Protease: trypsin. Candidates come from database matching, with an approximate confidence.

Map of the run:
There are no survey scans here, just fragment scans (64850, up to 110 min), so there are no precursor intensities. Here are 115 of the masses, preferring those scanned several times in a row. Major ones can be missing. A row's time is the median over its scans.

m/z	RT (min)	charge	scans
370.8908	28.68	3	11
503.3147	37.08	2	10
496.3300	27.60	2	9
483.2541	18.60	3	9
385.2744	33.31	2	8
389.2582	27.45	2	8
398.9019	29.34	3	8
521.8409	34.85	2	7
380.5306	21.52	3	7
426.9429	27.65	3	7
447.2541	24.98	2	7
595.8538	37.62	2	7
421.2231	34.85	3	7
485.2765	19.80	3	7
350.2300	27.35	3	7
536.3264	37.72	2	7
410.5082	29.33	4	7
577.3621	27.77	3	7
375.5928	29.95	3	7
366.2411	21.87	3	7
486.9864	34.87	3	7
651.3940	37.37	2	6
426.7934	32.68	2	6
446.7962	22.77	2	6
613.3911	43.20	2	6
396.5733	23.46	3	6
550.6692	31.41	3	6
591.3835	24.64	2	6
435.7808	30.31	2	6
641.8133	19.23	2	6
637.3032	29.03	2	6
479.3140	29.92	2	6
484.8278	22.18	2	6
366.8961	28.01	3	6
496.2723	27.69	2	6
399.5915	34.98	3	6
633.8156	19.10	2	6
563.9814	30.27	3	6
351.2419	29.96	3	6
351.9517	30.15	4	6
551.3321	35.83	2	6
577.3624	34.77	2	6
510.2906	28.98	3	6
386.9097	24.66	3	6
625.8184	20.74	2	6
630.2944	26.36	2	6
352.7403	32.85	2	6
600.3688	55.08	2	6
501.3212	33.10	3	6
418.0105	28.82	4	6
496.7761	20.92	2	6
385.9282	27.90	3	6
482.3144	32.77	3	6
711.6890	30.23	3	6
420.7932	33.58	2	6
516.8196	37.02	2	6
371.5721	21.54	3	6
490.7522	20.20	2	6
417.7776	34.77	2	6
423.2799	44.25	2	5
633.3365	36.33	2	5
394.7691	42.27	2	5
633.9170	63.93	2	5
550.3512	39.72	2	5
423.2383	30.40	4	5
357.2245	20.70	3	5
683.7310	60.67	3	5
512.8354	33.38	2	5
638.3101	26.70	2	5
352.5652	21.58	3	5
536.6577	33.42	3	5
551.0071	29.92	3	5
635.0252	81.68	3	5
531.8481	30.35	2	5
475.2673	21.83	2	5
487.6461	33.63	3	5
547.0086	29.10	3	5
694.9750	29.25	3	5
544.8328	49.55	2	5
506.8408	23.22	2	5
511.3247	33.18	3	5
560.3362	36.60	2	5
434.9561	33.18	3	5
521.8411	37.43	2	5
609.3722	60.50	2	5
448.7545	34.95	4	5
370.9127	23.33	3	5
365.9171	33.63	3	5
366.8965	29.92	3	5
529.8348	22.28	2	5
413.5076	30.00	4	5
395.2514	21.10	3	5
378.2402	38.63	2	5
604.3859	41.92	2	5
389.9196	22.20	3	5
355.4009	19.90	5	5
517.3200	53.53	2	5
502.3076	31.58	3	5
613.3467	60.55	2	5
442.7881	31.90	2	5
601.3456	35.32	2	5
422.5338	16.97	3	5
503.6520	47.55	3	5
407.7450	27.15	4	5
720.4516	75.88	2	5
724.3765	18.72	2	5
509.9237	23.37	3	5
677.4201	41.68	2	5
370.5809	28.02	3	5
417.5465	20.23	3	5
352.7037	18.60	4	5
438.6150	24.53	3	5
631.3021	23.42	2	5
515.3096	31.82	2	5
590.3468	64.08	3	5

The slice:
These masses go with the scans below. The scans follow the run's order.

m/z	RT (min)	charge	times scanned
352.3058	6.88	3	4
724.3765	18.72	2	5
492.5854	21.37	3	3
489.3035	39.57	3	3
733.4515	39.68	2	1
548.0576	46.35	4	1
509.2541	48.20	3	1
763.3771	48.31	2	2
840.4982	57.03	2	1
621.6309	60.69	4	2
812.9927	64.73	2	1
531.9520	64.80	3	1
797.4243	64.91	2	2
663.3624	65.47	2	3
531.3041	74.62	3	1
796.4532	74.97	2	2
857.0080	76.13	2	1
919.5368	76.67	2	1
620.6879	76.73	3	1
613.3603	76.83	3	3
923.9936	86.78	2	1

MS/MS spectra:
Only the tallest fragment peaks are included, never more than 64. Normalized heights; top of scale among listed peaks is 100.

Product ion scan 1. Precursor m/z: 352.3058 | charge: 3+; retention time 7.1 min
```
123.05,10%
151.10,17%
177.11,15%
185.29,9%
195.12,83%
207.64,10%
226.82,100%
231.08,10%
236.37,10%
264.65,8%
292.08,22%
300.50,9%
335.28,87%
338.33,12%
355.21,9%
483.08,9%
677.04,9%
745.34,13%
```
Possible peptides: unknown

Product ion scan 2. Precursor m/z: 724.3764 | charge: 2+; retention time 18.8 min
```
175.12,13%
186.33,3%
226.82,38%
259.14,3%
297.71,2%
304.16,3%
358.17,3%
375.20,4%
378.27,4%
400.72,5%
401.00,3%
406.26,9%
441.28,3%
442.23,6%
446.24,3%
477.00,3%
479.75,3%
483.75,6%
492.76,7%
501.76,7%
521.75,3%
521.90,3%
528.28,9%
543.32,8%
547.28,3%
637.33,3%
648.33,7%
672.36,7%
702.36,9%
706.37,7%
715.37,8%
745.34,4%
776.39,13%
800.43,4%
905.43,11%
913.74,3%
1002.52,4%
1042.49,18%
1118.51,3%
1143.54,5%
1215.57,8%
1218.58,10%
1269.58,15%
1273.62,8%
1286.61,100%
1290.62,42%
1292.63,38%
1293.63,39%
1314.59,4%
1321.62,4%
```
Possible peptides:
  (tmtpro)-THEQTTAAER (99%)
Interpreted peaks: 175.12 y1; 304.16 y2; 375.20 y3; 446.24 y4; 547.28 y5; 648.33 y6; 776.39 y7; 905.43 y8; 1042.49 y9; 521.75 y9++; 406.26 b1; 543.32 b2; 672.36 b3; 800.43 b4; 1002.52 b6; 501.76 b6++; 1273.62 b9; 637.33 b9++; 358.17 y3-NH3; 442.23 b5-H2O++; 492.76 b6-H2O++; 528.28 b7-H2O++; 378.27 a1; 715.37 parent-H2O++

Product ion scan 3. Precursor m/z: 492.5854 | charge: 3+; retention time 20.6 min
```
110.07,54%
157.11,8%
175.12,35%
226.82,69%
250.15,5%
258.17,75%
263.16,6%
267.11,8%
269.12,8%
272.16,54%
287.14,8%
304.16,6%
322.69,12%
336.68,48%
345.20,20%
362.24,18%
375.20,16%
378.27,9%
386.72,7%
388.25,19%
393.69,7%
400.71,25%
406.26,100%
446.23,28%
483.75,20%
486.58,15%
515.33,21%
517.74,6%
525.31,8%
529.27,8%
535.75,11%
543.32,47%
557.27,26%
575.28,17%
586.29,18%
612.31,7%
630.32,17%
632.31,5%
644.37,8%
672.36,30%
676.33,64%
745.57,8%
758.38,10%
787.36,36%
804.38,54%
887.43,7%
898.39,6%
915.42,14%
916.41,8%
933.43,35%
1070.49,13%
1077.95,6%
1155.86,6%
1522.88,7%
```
Relative to scan 2, this peptide measures about 28.00 Da heavier. Shared peaks include scan 2's b1, b2, b3, y1, y2, y3 and y4. Moved by the same mass: that scan's y5 to 575.28, y6 to 676.33, y7 to 804.38, y8 to 933.43, y9 to 1070.49.
Possible peptides:
  (tmtpro)-THEQTT(fo)AAER (85%)
  other (15%)
Interpreted peaks: 175.12 y1; 304.16 y2; 375.20 y3; 446.23 y4; 575.28 y5; 676.33 y6; 804.38 y7; 933.43 y8; 1070.49 y9; 535.75 y9++; 406.26 b1; 543.32 b2; 272.16 b2++; 672.36 b3; 336.68 b3++; 400.71 b4++; 157.11 y1-H2O; 287.14 y2-NH3; 557.27 y5-H2O; 787.36 y7-NH3; 393.69 y7-H2O++; 915.42 y8-H2O; 916.41 y8-NH3; 525.31 b2-H2O; 263.16 b2-H2O++; 378.27 a1; 515.33 a2; 644.37 a3; 486.58 parent-H2O+++; 267.11 internal-HE; 110.07 H immonium

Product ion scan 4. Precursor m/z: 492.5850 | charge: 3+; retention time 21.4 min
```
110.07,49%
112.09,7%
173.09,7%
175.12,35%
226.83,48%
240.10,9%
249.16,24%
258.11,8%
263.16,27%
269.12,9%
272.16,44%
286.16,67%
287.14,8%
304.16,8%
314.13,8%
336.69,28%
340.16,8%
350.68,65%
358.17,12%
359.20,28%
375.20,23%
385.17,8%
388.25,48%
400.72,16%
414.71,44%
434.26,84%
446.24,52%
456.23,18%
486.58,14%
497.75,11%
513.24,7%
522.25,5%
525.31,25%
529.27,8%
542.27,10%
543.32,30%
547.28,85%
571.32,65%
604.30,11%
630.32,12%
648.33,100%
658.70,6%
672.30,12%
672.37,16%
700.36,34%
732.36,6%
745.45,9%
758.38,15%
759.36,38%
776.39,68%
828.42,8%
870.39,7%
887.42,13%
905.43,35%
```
The same precursor as scan 3. A modification may sit on another residue here, which would move the fragments between the two sites. Shared peaks include scan 3's y1, y2, y3 and y4.
Possible peptides:
  (tmtpro)-T(fo)HEQTTAAER (90%)
Interpreted peaks: 175.12 y1; 304.16 y2; 375.20 y3; 446.24 y4; 547.28 y5; 648.33 y6; 776.39 y7; 905.43 y8; 434.26 b1; 571.32 b2; 286.16 b2++; 700.36 b3; 350.68 b3++; 828.42 b4; 414.71 b4++; 287.14 y2-NH3; 358.17 y3-NH3; 529.27 y5-H2O; 630.32 y6-H2O; 758.38 y7-H2O; 759.36 y7-NH3; 887.42 y8-H2O; 513.24 y9-NH3++; 456.23 b5-H2O++; 542.27 b7-H2O++; 543.32 a2; 672.37 a3; 486.58 parent-H2O+++; 173.09 internal-TA; 240.10 internal-EQ-H2O; 258.11 internal-EQ; 110.07 H immonium; 112.09 R-NH3 immonium

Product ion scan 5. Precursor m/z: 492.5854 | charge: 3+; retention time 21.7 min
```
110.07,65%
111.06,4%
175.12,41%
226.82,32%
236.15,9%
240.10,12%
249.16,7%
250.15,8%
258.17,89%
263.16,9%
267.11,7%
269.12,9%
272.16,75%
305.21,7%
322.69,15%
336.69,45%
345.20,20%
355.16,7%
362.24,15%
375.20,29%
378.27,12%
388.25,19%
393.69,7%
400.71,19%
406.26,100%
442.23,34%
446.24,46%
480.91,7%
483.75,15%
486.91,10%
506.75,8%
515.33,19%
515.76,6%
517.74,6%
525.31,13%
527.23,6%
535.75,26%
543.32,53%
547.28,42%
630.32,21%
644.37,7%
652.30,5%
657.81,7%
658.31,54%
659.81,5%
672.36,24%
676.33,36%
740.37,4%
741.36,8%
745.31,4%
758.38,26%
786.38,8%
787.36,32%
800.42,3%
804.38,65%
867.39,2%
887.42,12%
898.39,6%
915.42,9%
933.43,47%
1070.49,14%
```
Same precursor as scan 3. A modification may sit on another residue here, which would move the fragments between the two sites. The peaks in common include scan 3's y1, y3, y4, y6, y7, y8, y9 and y9++.
Possible peptides:
  (tmtpro)-THEQT(fo)TAAER (90%)
Interpreted peaks: 175.12 y1; 375.20 y3; 446.24 y4; 547.28 y5; 676.33 y6; 804.38 y7; 933.43 y8; 1070.49 y9; 535.75 y9++; 406.26 b1; 543.32 b2; 272.16 b2++; 672.36 b3; 336.69 b3++; 800.42 b4; 400.71 b4++; 515.76 b6++; 658.31 y6-H2O; 786.38 y7-H2O; 787.36 y7-NH3; 393.69 y7-H2O++; 915.42 y8-H2O; 527.23 y9-NH3++; 525.31 b2-H2O; 263.16 b2-H2O++; 506.75 b6-H2O++; 378.27 a1; 515.33 a2; 644.37 a3; 486.91 parent-NH3+++; 267.11 internal-HE; 110.07 H immonium; 305.21 cleaved tag

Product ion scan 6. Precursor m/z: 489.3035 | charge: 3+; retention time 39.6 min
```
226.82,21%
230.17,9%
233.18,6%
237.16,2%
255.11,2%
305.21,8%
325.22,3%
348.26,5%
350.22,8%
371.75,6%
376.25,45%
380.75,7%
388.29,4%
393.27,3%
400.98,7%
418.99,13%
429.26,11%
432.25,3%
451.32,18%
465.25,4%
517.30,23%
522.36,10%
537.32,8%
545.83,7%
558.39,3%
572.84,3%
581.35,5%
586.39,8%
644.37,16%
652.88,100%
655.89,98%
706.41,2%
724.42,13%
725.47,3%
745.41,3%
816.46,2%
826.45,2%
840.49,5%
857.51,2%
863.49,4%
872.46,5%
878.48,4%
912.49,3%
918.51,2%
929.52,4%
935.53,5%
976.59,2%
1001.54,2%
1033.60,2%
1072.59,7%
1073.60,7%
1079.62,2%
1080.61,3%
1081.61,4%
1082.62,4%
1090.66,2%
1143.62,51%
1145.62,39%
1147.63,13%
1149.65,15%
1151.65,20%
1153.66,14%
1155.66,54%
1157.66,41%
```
Possible peptides:
  (tmtpro)-APLRDSAK(tmtpro) (99%)
Interpreted peaks: 451.32 y1; 522.36 y2; 724.42 y4; 1090.66 y7; 545.83 y7++; 376.25 b1; 586.39 b3; 371.75 b4++; 857.51 b5; 429.26 b5++; 706.41 y4-H2O; 863.49 y5-NH3; 432.25 y5-NH3++; 537.32 y7-NH3++; 725.47 b4-NH3; 840.49 b5-NH3; 348.26 a1; 558.39 a3; 305.21 cleaved tag

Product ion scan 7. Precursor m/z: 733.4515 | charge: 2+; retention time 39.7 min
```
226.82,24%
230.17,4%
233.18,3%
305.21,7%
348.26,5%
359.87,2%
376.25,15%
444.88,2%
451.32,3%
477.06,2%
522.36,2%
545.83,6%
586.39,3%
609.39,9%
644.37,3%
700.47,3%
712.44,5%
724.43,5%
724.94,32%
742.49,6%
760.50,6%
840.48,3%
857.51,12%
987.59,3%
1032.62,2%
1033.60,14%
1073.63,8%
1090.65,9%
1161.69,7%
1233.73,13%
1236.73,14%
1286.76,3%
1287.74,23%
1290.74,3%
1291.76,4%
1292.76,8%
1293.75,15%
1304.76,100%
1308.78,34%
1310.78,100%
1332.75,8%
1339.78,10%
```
Same neutral mass as scan 6, at another charge and at about the same time. Recurring here: that scan's b1, b3, b5, y1, y2, y7 and y7++.
Possible peptides:
  (tmtpro)-APLRDSAK(tmtpro) (99%)
Interpreted peaks: 451.32 y1; 522.36 y2; 609.39 y3; 1090.65 y7; 545.83 y7++; 376.25 b1; 586.39 b3; 742.49 b4; 857.51 b5; 1073.63 y7-NH3; 840.48 b5-NH3; 348.26 a1; 724.94 parent-NH3++; 305.21 cleaved tag

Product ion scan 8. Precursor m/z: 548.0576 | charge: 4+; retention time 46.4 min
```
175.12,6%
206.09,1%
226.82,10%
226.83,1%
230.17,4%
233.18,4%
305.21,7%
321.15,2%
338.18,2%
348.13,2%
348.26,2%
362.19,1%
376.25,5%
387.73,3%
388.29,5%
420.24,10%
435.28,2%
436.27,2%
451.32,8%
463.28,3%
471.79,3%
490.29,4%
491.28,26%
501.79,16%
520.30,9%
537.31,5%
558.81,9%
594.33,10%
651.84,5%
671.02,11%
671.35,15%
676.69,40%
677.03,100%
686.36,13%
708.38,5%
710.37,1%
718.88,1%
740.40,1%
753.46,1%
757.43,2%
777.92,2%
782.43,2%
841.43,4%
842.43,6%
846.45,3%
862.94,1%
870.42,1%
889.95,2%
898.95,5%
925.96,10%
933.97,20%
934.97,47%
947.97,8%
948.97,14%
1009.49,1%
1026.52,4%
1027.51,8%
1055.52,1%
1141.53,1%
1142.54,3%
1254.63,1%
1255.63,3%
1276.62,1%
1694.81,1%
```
Possible peptides:
  (tmtpro)-ANQRLDNMATK(tmtpro)YR (99%)
Interpreted peaks: 175.12 y1; 338.18 y2; 436.27 y4++; 471.79 y5++; 537.31 y6++; 594.33 y7++; 651.84 y8++; 708.38 y9++; 376.25 b1; 490.29 b2; 387.73 b4++; 501.79 b6++; 558.81 b7++; 710.37 b10++; 321.15 y2-NH3; 753.46 y3-NH3; 777.92 y10-NH3++; 757.43 b4-NH3; 348.26 a1; 305.21 cleaved tag

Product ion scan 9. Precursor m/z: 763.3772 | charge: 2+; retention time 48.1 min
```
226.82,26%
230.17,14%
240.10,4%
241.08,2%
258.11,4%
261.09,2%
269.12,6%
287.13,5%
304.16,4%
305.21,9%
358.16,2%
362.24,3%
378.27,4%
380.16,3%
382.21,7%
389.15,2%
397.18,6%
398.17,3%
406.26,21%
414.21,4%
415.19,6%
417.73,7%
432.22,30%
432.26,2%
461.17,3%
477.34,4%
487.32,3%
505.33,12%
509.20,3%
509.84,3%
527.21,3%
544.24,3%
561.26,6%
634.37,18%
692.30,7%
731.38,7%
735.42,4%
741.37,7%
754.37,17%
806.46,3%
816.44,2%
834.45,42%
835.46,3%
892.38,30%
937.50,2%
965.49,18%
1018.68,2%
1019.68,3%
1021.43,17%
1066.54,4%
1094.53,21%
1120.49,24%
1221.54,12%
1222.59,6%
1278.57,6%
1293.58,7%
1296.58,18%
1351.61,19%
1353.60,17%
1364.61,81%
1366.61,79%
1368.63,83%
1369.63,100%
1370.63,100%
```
Possible peptides:
  (tmtpro)-TVEEAMEQER (99%)
Interpreted peaks: 304.16 y2; 432.22 y3; 561.26 y4; 692.30 y5; 892.38 y7; 1021.43 y8; 1120.49 y9; 406.26 b1; 505.33 b2; 634.37 b3; 834.45 b5; 965.49 b6; 1094.53 b7; 1222.59 b8; 287.13 y2-NH3; 414.21 y3-H2O; 415.19 y3-NH3; 544.24 y4-NH3; 487.32 b2-H2O; 816.44 b5-H2O; 378.27 a1; 477.34 a2; 806.46 a5; 937.50 a6; 1066.54 a7; 754.37 parent-H2O++; 358.16 internal-VEE; 389.15 internal-MEQ; 461.17 internal-EEAM; 305.21 cleaved tag

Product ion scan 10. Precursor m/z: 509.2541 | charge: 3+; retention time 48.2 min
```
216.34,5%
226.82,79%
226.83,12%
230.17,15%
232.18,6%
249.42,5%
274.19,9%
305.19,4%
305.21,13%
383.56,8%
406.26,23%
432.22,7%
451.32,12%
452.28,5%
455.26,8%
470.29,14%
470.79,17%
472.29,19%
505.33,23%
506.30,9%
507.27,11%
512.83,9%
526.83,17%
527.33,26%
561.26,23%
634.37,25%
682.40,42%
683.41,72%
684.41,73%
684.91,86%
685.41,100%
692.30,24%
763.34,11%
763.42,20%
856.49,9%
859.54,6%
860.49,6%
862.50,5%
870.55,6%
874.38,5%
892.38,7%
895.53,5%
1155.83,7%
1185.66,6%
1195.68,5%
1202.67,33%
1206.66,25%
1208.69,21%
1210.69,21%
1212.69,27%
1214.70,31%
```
The same neutral mass as scan 9, at another charge and at about the same time. Recurring here: scan 9's b1, b2, b3, y3, y4, y5 and y7.
Possible peptides:
  (tmtpro)-TVEEAMEQER (99%)
Interpreted peaks: 432.22 y3; 561.26 y4; 692.30 y5; 763.34 y6; 892.38 y7; 406.26 b1; 505.33 b2; 634.37 b3; 763.42 b4; 874.38 y7-H2O; 305.21 cleaved tag

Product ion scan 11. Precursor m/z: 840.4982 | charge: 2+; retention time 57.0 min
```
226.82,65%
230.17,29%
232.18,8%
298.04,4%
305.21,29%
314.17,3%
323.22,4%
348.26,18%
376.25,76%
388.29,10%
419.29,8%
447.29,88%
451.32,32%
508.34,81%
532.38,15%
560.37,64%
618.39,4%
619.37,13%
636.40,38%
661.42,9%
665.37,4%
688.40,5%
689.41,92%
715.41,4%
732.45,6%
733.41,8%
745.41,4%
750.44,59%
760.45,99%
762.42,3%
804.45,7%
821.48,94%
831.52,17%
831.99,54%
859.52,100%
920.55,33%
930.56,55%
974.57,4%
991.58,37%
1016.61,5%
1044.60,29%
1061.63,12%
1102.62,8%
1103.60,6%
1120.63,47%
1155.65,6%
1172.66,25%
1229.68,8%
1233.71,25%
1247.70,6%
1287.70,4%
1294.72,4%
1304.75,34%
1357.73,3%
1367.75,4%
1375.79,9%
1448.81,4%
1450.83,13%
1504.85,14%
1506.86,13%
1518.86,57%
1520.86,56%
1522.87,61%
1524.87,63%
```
Possible peptides:
  (tmtpro)-AAIEAVANQGK(tmtpro) (99%)
Interpreted peaks: 451.32 y1; 508.34 y2; 636.40 y3; 750.44 y4; 821.48 y5; 920.55 y6; 991.58 y7; 1120.63 y8; 1233.71 y9; 1304.75 y10; 376.25 b1; 447.29 b2; 560.37 b3; 689.41 b4; 760.45 b5; 859.52 b6; 930.56 b7; 1044.60 b8; 1172.66 b9; 1229.68 b10; 618.39 y3-H2O; 619.37 y3-NH3; 733.41 y4-NH3; 804.45 y5-NH3; 1102.62 y8-H2O; 1103.60 y8-NH3; 348.26 a1; 419.29 a2; 532.38 a3; 661.42 a4; 732.45 a5; 1016.61 a8; 831.99 parent-NH3++; 314.17 internal-AIE; 305.21 cleaved tag

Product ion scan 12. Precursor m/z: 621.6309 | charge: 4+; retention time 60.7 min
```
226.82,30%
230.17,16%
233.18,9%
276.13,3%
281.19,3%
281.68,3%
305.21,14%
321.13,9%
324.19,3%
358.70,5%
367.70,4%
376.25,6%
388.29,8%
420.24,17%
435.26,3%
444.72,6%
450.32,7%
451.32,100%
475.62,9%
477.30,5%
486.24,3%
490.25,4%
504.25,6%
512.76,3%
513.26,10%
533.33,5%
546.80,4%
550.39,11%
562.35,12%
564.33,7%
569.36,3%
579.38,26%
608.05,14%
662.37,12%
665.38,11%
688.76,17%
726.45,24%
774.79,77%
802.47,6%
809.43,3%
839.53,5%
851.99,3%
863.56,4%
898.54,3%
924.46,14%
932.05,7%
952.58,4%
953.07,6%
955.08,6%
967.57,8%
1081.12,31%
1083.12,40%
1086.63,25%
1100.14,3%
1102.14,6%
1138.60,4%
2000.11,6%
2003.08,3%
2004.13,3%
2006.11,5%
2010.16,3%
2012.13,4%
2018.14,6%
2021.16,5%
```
Possible peptides:
  (tmtpro)-DLESSK(tmtpro)RPVLEAVK(tmtpro) (90%)
Interpreted peaks: 451.32 y1; 550.39 y2; 863.56 y5; 608.05 y11+++; 688.76 y13+++; 420.24 b1; 533.33 b2; 662.37 b3; 475.62 b7+++; 932.05 b11++; 967.57 b12++; 802.47 b9-NH3++; 305.21 cleaved tag
Likely interfering peptide: (tmtpro)-ATSTSGDTLFQK(tmtpro) (3+), giving 477.30 b2; 564.33 b3; 579.38 y2; 665.38 b4; 726.45 y3; 809.43 b6; 839.53 y4; 924.46 b7

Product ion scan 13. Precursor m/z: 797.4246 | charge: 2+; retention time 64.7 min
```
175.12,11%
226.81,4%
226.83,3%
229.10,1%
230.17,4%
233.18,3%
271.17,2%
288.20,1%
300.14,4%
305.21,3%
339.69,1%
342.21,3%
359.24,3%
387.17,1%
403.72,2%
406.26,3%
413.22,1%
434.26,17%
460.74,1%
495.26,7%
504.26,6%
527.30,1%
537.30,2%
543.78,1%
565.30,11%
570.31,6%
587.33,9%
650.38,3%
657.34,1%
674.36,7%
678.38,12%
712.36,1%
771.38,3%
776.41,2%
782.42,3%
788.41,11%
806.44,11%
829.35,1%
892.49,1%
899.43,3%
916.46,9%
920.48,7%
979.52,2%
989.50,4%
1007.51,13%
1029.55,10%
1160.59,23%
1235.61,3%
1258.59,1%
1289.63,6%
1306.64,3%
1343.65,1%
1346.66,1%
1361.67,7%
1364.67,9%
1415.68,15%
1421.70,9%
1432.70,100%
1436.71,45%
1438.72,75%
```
Possible peptides:
  (tmtpro)-EMLQNSPMALR (99%)
Interpreted peaks: 175.12 y1; 288.20 y2; 359.24 y3; 587.33 y5; 674.36 y6; 788.41 y7; 916.46 y8; 1029.55 y9; 1160.59 y10; 434.26 b1; 565.30 b2; 678.38 b3; 806.44 b4; 920.48 b5; 1007.51 b6; 1235.61 b8; 1306.64 b9; 271.17 y2-NH3; 342.21 y3-NH3; 570.31 y5-NH3; 657.34 y6-NH3; 771.38 y7-NH3; 899.43 y8-NH3; 989.50 b6-H2O; 1289.63 b9-NH3; 406.26 a1; 537.30 a2; 650.38 a3; 892.49 a5; 979.52 a6; 300.14 internal-PMA; 387.17 internal-SPMA; 413.22 internal-PMAL; 305.21 cleaved tag

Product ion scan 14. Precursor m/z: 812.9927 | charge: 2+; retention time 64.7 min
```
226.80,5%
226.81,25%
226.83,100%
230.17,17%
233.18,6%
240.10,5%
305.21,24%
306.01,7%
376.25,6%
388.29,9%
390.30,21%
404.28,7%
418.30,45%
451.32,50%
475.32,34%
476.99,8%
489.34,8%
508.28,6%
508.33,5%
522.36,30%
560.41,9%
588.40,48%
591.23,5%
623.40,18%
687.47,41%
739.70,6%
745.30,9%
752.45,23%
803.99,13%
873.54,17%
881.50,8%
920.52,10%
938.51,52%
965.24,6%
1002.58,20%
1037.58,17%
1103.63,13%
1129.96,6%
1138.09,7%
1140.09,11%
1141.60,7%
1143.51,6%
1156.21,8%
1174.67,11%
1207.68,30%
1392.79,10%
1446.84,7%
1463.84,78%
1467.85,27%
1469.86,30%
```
Possible peptides:
  (tmtpro)-IGLVGEETAK(tmtpro) (99%)
Interpreted peaks: 451.32 y1; 522.36 y2; 623.40 y3; 752.45 y4; 881.50 y5; 938.51 y6; 1037.58 y7; 1207.68 y9; 418.30 b1; 475.32 b2; 588.40 b3; 687.47 b4; 873.54 b6; 1002.58 b7; 1103.63 b8; 1174.67 b9; 390.30 a1; 560.41 a3; 803.99 parent-H2O++; 305.21 cleaved tag

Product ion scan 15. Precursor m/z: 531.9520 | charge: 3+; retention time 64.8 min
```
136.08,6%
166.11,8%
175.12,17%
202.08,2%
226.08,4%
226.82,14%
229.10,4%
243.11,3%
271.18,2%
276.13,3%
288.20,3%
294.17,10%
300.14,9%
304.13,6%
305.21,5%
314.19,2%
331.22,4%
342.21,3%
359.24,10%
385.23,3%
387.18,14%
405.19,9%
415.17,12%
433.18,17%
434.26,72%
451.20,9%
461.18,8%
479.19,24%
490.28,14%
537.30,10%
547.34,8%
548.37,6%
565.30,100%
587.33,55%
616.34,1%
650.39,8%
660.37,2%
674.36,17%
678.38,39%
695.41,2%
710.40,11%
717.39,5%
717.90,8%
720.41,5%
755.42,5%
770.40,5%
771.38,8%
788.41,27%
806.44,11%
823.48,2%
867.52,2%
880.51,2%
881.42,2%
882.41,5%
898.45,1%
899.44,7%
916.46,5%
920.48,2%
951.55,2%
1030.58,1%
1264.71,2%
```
The same neutral mass as scan 13, in a different charge state and at about the same time. The peaks in common include that scan's b5, y1, y2, y3, y5, y6, y7 and y8.
Possible peptides:
  (tmtpro)-EMLQNSPMALR (99%)
Interpreted peaks: 175.12 y1; 288.20 y2; 359.24 y3; 490.28 y4; 587.33 y5; 294.17 y5++; 674.36 y6; 788.41 y7; 916.46 y8; 434.26 b1; 565.30 b2; 678.38 b3; 806.44 b4; 920.48 b5; 271.18 y2-NH3; 342.21 y3-NH3; 770.40 y7-H2O; 771.38 y7-NH3; 898.45 y8-H2O; 899.44 y8-NH3; 660.37 b3-H2O; 537.30 a2; 650.39 a3; 202.08 internal-NS; 229.10 internal-PM; 243.11 internal-QN; 300.14 internal-PMA; 305.21 cleaved tag

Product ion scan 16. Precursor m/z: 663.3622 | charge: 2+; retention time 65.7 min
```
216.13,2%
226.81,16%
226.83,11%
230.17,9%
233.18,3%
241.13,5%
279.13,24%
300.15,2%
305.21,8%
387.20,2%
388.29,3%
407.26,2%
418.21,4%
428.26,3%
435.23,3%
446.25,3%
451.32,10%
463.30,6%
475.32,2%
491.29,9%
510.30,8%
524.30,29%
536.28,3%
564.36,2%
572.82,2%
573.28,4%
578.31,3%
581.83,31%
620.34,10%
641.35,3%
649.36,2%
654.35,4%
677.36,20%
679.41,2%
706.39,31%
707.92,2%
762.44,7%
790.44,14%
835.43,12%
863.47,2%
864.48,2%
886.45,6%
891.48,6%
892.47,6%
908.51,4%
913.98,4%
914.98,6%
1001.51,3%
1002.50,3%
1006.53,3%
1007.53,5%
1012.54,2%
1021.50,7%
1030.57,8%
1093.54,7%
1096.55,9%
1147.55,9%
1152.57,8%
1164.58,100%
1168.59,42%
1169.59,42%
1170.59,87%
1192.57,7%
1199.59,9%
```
Possible peptides:
  (tmtpro)-WEGITRPY (99%)
Interpreted peaks: 279.13 y2; 435.23 y3; 536.28 y4; 649.36 y5; 706.39 y6; 835.43 y7; 491.29 b1; 620.34 b2; 677.36 b3; 790.44 b4; 891.48 b5; 524.30 b6++; 572.82 b7++; 418.21 y3-NH3; 1030.57 b6-NH3; 463.30 a1; 762.44 a4; 654.35 parent-H2O++; 300.15 internal-EGI; 428.26 internal-GITR; 305.21 cleaved tag

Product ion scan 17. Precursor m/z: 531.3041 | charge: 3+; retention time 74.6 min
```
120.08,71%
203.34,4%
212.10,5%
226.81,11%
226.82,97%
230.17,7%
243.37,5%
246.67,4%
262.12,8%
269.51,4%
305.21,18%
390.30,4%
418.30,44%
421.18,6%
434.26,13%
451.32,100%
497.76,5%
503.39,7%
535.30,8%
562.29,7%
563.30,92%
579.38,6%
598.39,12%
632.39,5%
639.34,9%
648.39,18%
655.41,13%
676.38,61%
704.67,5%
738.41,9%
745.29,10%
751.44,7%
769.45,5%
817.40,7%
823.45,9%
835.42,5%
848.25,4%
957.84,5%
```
Possible peptides:
  (tmtpro)-EEIFNGFK(tmtpro) (99%)
Interpreted peaks: 451.32 y1; 598.39 y2; 655.41 y3; 769.45 y4; 434.26 b1; 563.30 b2; 676.38 b3; 823.45 b4; 535.30 a2; 648.39 a3; 262.12 internal-FN; 120.08 F immonium; 305.21 cleaved tag

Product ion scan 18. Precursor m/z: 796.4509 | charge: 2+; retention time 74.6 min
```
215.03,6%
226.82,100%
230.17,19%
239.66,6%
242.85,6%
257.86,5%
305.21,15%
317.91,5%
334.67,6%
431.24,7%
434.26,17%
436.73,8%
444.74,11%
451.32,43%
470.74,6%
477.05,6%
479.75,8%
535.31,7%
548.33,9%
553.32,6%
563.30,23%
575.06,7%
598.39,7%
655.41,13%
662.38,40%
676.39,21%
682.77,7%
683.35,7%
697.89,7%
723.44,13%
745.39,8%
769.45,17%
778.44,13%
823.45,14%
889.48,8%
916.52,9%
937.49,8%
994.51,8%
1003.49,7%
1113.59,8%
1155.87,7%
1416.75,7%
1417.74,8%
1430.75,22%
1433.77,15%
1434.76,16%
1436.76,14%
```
The same neutral mass as scan 17, in a different charge state and at about the same time. Recurring here: scan 17's b1, b2, b3, b4, y1, y2, y3 and y4.
Possible peptides:
  (tmtpro)-EEIFNGFK(tmtpro) (99%)
Interpreted peaks: 451.32 y1; 598.39 y2; 655.41 y3; 769.45 y4; 916.52 y5; 434.26 b1; 563.30 b2; 676.39 b3; 823.45 b4; 937.49 b5; 994.51 b6; 535.31 a2; 305.21 cleaved tag

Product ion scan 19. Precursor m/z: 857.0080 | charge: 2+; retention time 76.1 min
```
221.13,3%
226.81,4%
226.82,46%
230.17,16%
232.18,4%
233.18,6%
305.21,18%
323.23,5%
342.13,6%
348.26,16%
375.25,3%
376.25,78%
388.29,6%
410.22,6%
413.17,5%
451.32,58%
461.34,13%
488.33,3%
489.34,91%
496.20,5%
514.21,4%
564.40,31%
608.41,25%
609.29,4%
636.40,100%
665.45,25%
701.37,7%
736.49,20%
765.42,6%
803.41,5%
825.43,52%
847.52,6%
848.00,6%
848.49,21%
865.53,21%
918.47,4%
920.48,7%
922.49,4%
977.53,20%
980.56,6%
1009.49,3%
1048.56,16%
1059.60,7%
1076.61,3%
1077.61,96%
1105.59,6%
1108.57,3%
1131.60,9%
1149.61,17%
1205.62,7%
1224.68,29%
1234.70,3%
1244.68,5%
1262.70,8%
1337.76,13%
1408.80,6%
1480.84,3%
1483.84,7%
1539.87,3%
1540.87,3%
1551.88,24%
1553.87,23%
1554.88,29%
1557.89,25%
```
Possible peptides:
  (tmtpro)-ALFPDEATLK(tmtpro) (99%)
Interpreted peaks: 451.32 y1; 564.40 y2; 665.45 y3; 736.49 y4; 865.53 y5; 980.56 y6; 1077.61 y7; 1224.68 y8; 1337.76 y9; 376.25 b1; 489.34 b2; 636.40 b3; 848.49 b5; 977.53 b6; 1048.56 b7; 1149.61 b8; 1262.70 b9; 847.52 y5-H2O; 1059.60 y7-H2O; 1131.60 b8-H2O; 1244.68 b9-H2O; 348.26 a1; 461.34 a2; 608.41 a3; 1234.70 a9; 848.00 parent-H2O++; 342.13 internal-PDE; 413.17 internal-PDEA; 514.21 internal-PDEAT; 305.21 cleaved tag

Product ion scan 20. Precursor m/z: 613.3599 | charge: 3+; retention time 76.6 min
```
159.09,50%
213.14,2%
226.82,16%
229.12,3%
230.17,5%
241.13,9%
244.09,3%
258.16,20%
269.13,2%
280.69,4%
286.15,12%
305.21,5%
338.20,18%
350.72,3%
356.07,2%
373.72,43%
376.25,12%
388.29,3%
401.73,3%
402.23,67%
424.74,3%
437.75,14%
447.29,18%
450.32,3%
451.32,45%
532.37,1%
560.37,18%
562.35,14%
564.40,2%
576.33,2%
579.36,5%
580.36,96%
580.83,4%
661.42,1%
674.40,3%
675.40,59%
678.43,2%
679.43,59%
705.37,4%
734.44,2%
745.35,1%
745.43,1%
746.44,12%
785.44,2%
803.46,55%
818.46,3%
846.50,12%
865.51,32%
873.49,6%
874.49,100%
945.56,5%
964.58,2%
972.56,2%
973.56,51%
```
Possible peptides:
  (tmtpro)-AALDAGAVWVEK(tmtpro) (99%)
Interpreted peaks: 451.32 y1; 580.36 y2; 679.43 y3; 865.51 y4; 964.58 y5; 376.25 b1; 447.29 b2; 560.37 b3; 675.40 b4; 746.44 b5; 803.46 b6; 874.49 b7; 973.56 b8; 562.35 y2-H2O; 661.42 y3-H2O; 424.74 y4-NH3++; 785.44 b6-H2O; 532.37 a3; 846.50 a7; 945.56 a8; 229.12 internal-LD; 244.09 internal-DAG; 258.16 internal-VW-CO; 286.15 internal-VW; 159.09 W immonium; 305.21 cleaved tag

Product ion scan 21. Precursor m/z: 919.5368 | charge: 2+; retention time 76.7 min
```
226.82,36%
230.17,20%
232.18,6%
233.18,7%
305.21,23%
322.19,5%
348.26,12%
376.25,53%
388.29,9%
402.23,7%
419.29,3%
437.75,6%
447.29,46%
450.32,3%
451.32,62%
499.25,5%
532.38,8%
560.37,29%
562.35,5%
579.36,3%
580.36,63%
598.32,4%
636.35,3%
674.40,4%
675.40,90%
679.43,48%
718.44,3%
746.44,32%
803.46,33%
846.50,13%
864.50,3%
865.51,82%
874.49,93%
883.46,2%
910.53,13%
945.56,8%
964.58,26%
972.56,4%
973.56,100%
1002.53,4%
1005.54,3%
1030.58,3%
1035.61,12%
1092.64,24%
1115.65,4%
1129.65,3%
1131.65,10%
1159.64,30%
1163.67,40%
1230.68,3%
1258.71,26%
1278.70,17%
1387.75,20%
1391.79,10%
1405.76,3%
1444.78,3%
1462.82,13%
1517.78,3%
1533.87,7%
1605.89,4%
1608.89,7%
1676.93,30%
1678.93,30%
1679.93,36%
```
The same neutral mass as scan 20, at another charge and at about the same time. The peaks in common include scan 20's b6, b7, b8, y1, y2, y3, y4 and y5.
Possible peptides:
  (tmtpro)-AALDAGAVWVEK(tmtpro) (99%)
Interpreted peaks: 451.32 y1; 580.36 y2; 679.43 y3; 865.51 y4; 964.58 y5; 1035.61 y6; 1092.64 y7; 1163.67 y8; 1278.70 y9; 1391.79 y10; 1462.82 y11; 376.25 b1; 447.29 b2; 560.37 b3; 675.40 b4; 746.44 b5; 803.46 b6; 874.49 b7; 973.56 b8; 1159.64 b9; 1258.71 b10; 1387.75 b11; 562.35 y2-H2O; 348.26 a1; 419.29 a2; 532.38 a3; 718.44 a5; 846.50 a7; 945.56 a8; 1131.65 a9; 910.53 parent-H2O++; 305.21 cleaved tag

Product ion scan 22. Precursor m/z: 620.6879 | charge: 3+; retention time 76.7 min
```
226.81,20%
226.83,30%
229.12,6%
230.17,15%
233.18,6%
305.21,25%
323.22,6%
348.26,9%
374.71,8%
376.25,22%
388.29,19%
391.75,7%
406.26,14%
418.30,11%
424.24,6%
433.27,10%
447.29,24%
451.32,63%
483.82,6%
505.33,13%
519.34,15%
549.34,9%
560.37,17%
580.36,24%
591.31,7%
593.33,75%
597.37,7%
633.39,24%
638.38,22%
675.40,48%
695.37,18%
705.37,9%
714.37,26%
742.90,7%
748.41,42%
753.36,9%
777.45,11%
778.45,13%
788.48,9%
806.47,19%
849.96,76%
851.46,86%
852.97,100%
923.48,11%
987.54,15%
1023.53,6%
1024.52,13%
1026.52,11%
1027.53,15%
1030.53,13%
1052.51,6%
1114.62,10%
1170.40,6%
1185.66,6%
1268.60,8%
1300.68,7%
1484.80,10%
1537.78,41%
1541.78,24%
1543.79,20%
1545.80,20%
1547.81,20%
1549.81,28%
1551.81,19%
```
Compared with scan 21, the neutral mass is about 21.98 Da heavier. Recurring here: scan 21's b1, b2, b3, b4 and y1. Moved by the same mass: scan 21's y7 to 1114.62, y8 to 1185.66, y9 to 1300.68, y11 to 1484.80.
Possible peptides:
  (tmtpro)-AALDAGAVWVEK(tmtpro) plus a sodium ion in place of a proton (+21.982 Da), site not determined (90%)
Interpreted peaks: 451.32 y1; 1114.62 y7; 1185.66 y8; 593.33 y8++; 1300.68 y9; 1484.80 y11; 742.90 y11++; 376.25 b1; 447.29 b2; 560.37 b3; 675.40 b4; 348.26 a1; 305.21 cleaved tag

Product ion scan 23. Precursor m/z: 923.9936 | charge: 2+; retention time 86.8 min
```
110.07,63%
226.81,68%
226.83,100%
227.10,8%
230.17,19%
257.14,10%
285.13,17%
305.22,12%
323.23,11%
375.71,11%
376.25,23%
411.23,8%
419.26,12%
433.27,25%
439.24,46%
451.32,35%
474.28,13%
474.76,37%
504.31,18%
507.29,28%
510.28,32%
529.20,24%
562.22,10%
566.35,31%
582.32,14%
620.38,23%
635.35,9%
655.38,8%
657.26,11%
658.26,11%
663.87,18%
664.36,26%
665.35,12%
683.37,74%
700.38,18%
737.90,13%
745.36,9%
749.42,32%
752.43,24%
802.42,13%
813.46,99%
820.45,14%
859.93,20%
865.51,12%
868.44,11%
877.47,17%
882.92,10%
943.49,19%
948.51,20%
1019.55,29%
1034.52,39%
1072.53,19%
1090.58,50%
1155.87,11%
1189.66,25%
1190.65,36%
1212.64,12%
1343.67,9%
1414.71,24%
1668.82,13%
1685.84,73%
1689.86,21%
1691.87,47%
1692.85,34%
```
Possible peptides:
  (tmtpro)-QAMGLNDLPEWLR (99%)
Interpreted peaks: 474.28 y3; 700.38 y5; 813.46 y6; 1212.64 y10; 1343.67 y11; 1414.71 y12; 433.27 b1; 504.31 b2; 635.35 b3; 1034.52 b7; 305.22 cleaved tag

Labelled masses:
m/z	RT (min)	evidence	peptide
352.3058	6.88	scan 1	unassigned
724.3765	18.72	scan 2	(tmtpro)-THEQTTAAER
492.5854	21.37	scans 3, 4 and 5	(tmtpro)-T(fo)HEQTTAAER
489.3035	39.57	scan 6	(tmtpro)-APLRDSAK(tmtpro)
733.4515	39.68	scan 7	(tmtpro)-APLRDSAK(tmtpro)
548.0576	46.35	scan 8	(tmtpro)-ANQRLDNMATK(tmtpro)YR
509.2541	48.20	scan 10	(tmtpro)-TVEEAMEQER
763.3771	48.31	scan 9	(tmtpro)-TVEEAMEQER
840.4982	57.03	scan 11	(tmtpro)-AAIEAVANQGK(tmtpro)
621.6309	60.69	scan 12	(tmtpro)-DLESSK(tmtpro)RPVLEAVK(tmtpro)
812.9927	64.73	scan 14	(tmtpro)-IGLVGEETAK(tmtpro)
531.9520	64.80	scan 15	(tmtpro)-EMLQNSPMALR
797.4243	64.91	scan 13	(tmtpro)-EMLQNSPMALR
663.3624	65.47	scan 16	(tmtpro)-WEGITRPY
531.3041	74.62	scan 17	(tmtpro)-EEIFNGFK(tmtpro)
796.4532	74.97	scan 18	(tmtpro)-EEIFNGFK(tmtpro)
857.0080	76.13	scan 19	(tmtpro)-ALFPDEATLK(tmtpro)
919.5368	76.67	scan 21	(tmtpro)-AALDAGAVWVEK(tmtpro)
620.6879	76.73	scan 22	(tmtpro)-AALDAGAVWVEK(tmtpro) plus a sodium ion in place of a proton (+21.982 Da), site not determined
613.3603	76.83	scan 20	(tmtpro)-AALDAGAVWVEK(tmtpro)
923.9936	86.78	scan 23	(tmtpro)-QAMGLNDLPEWLR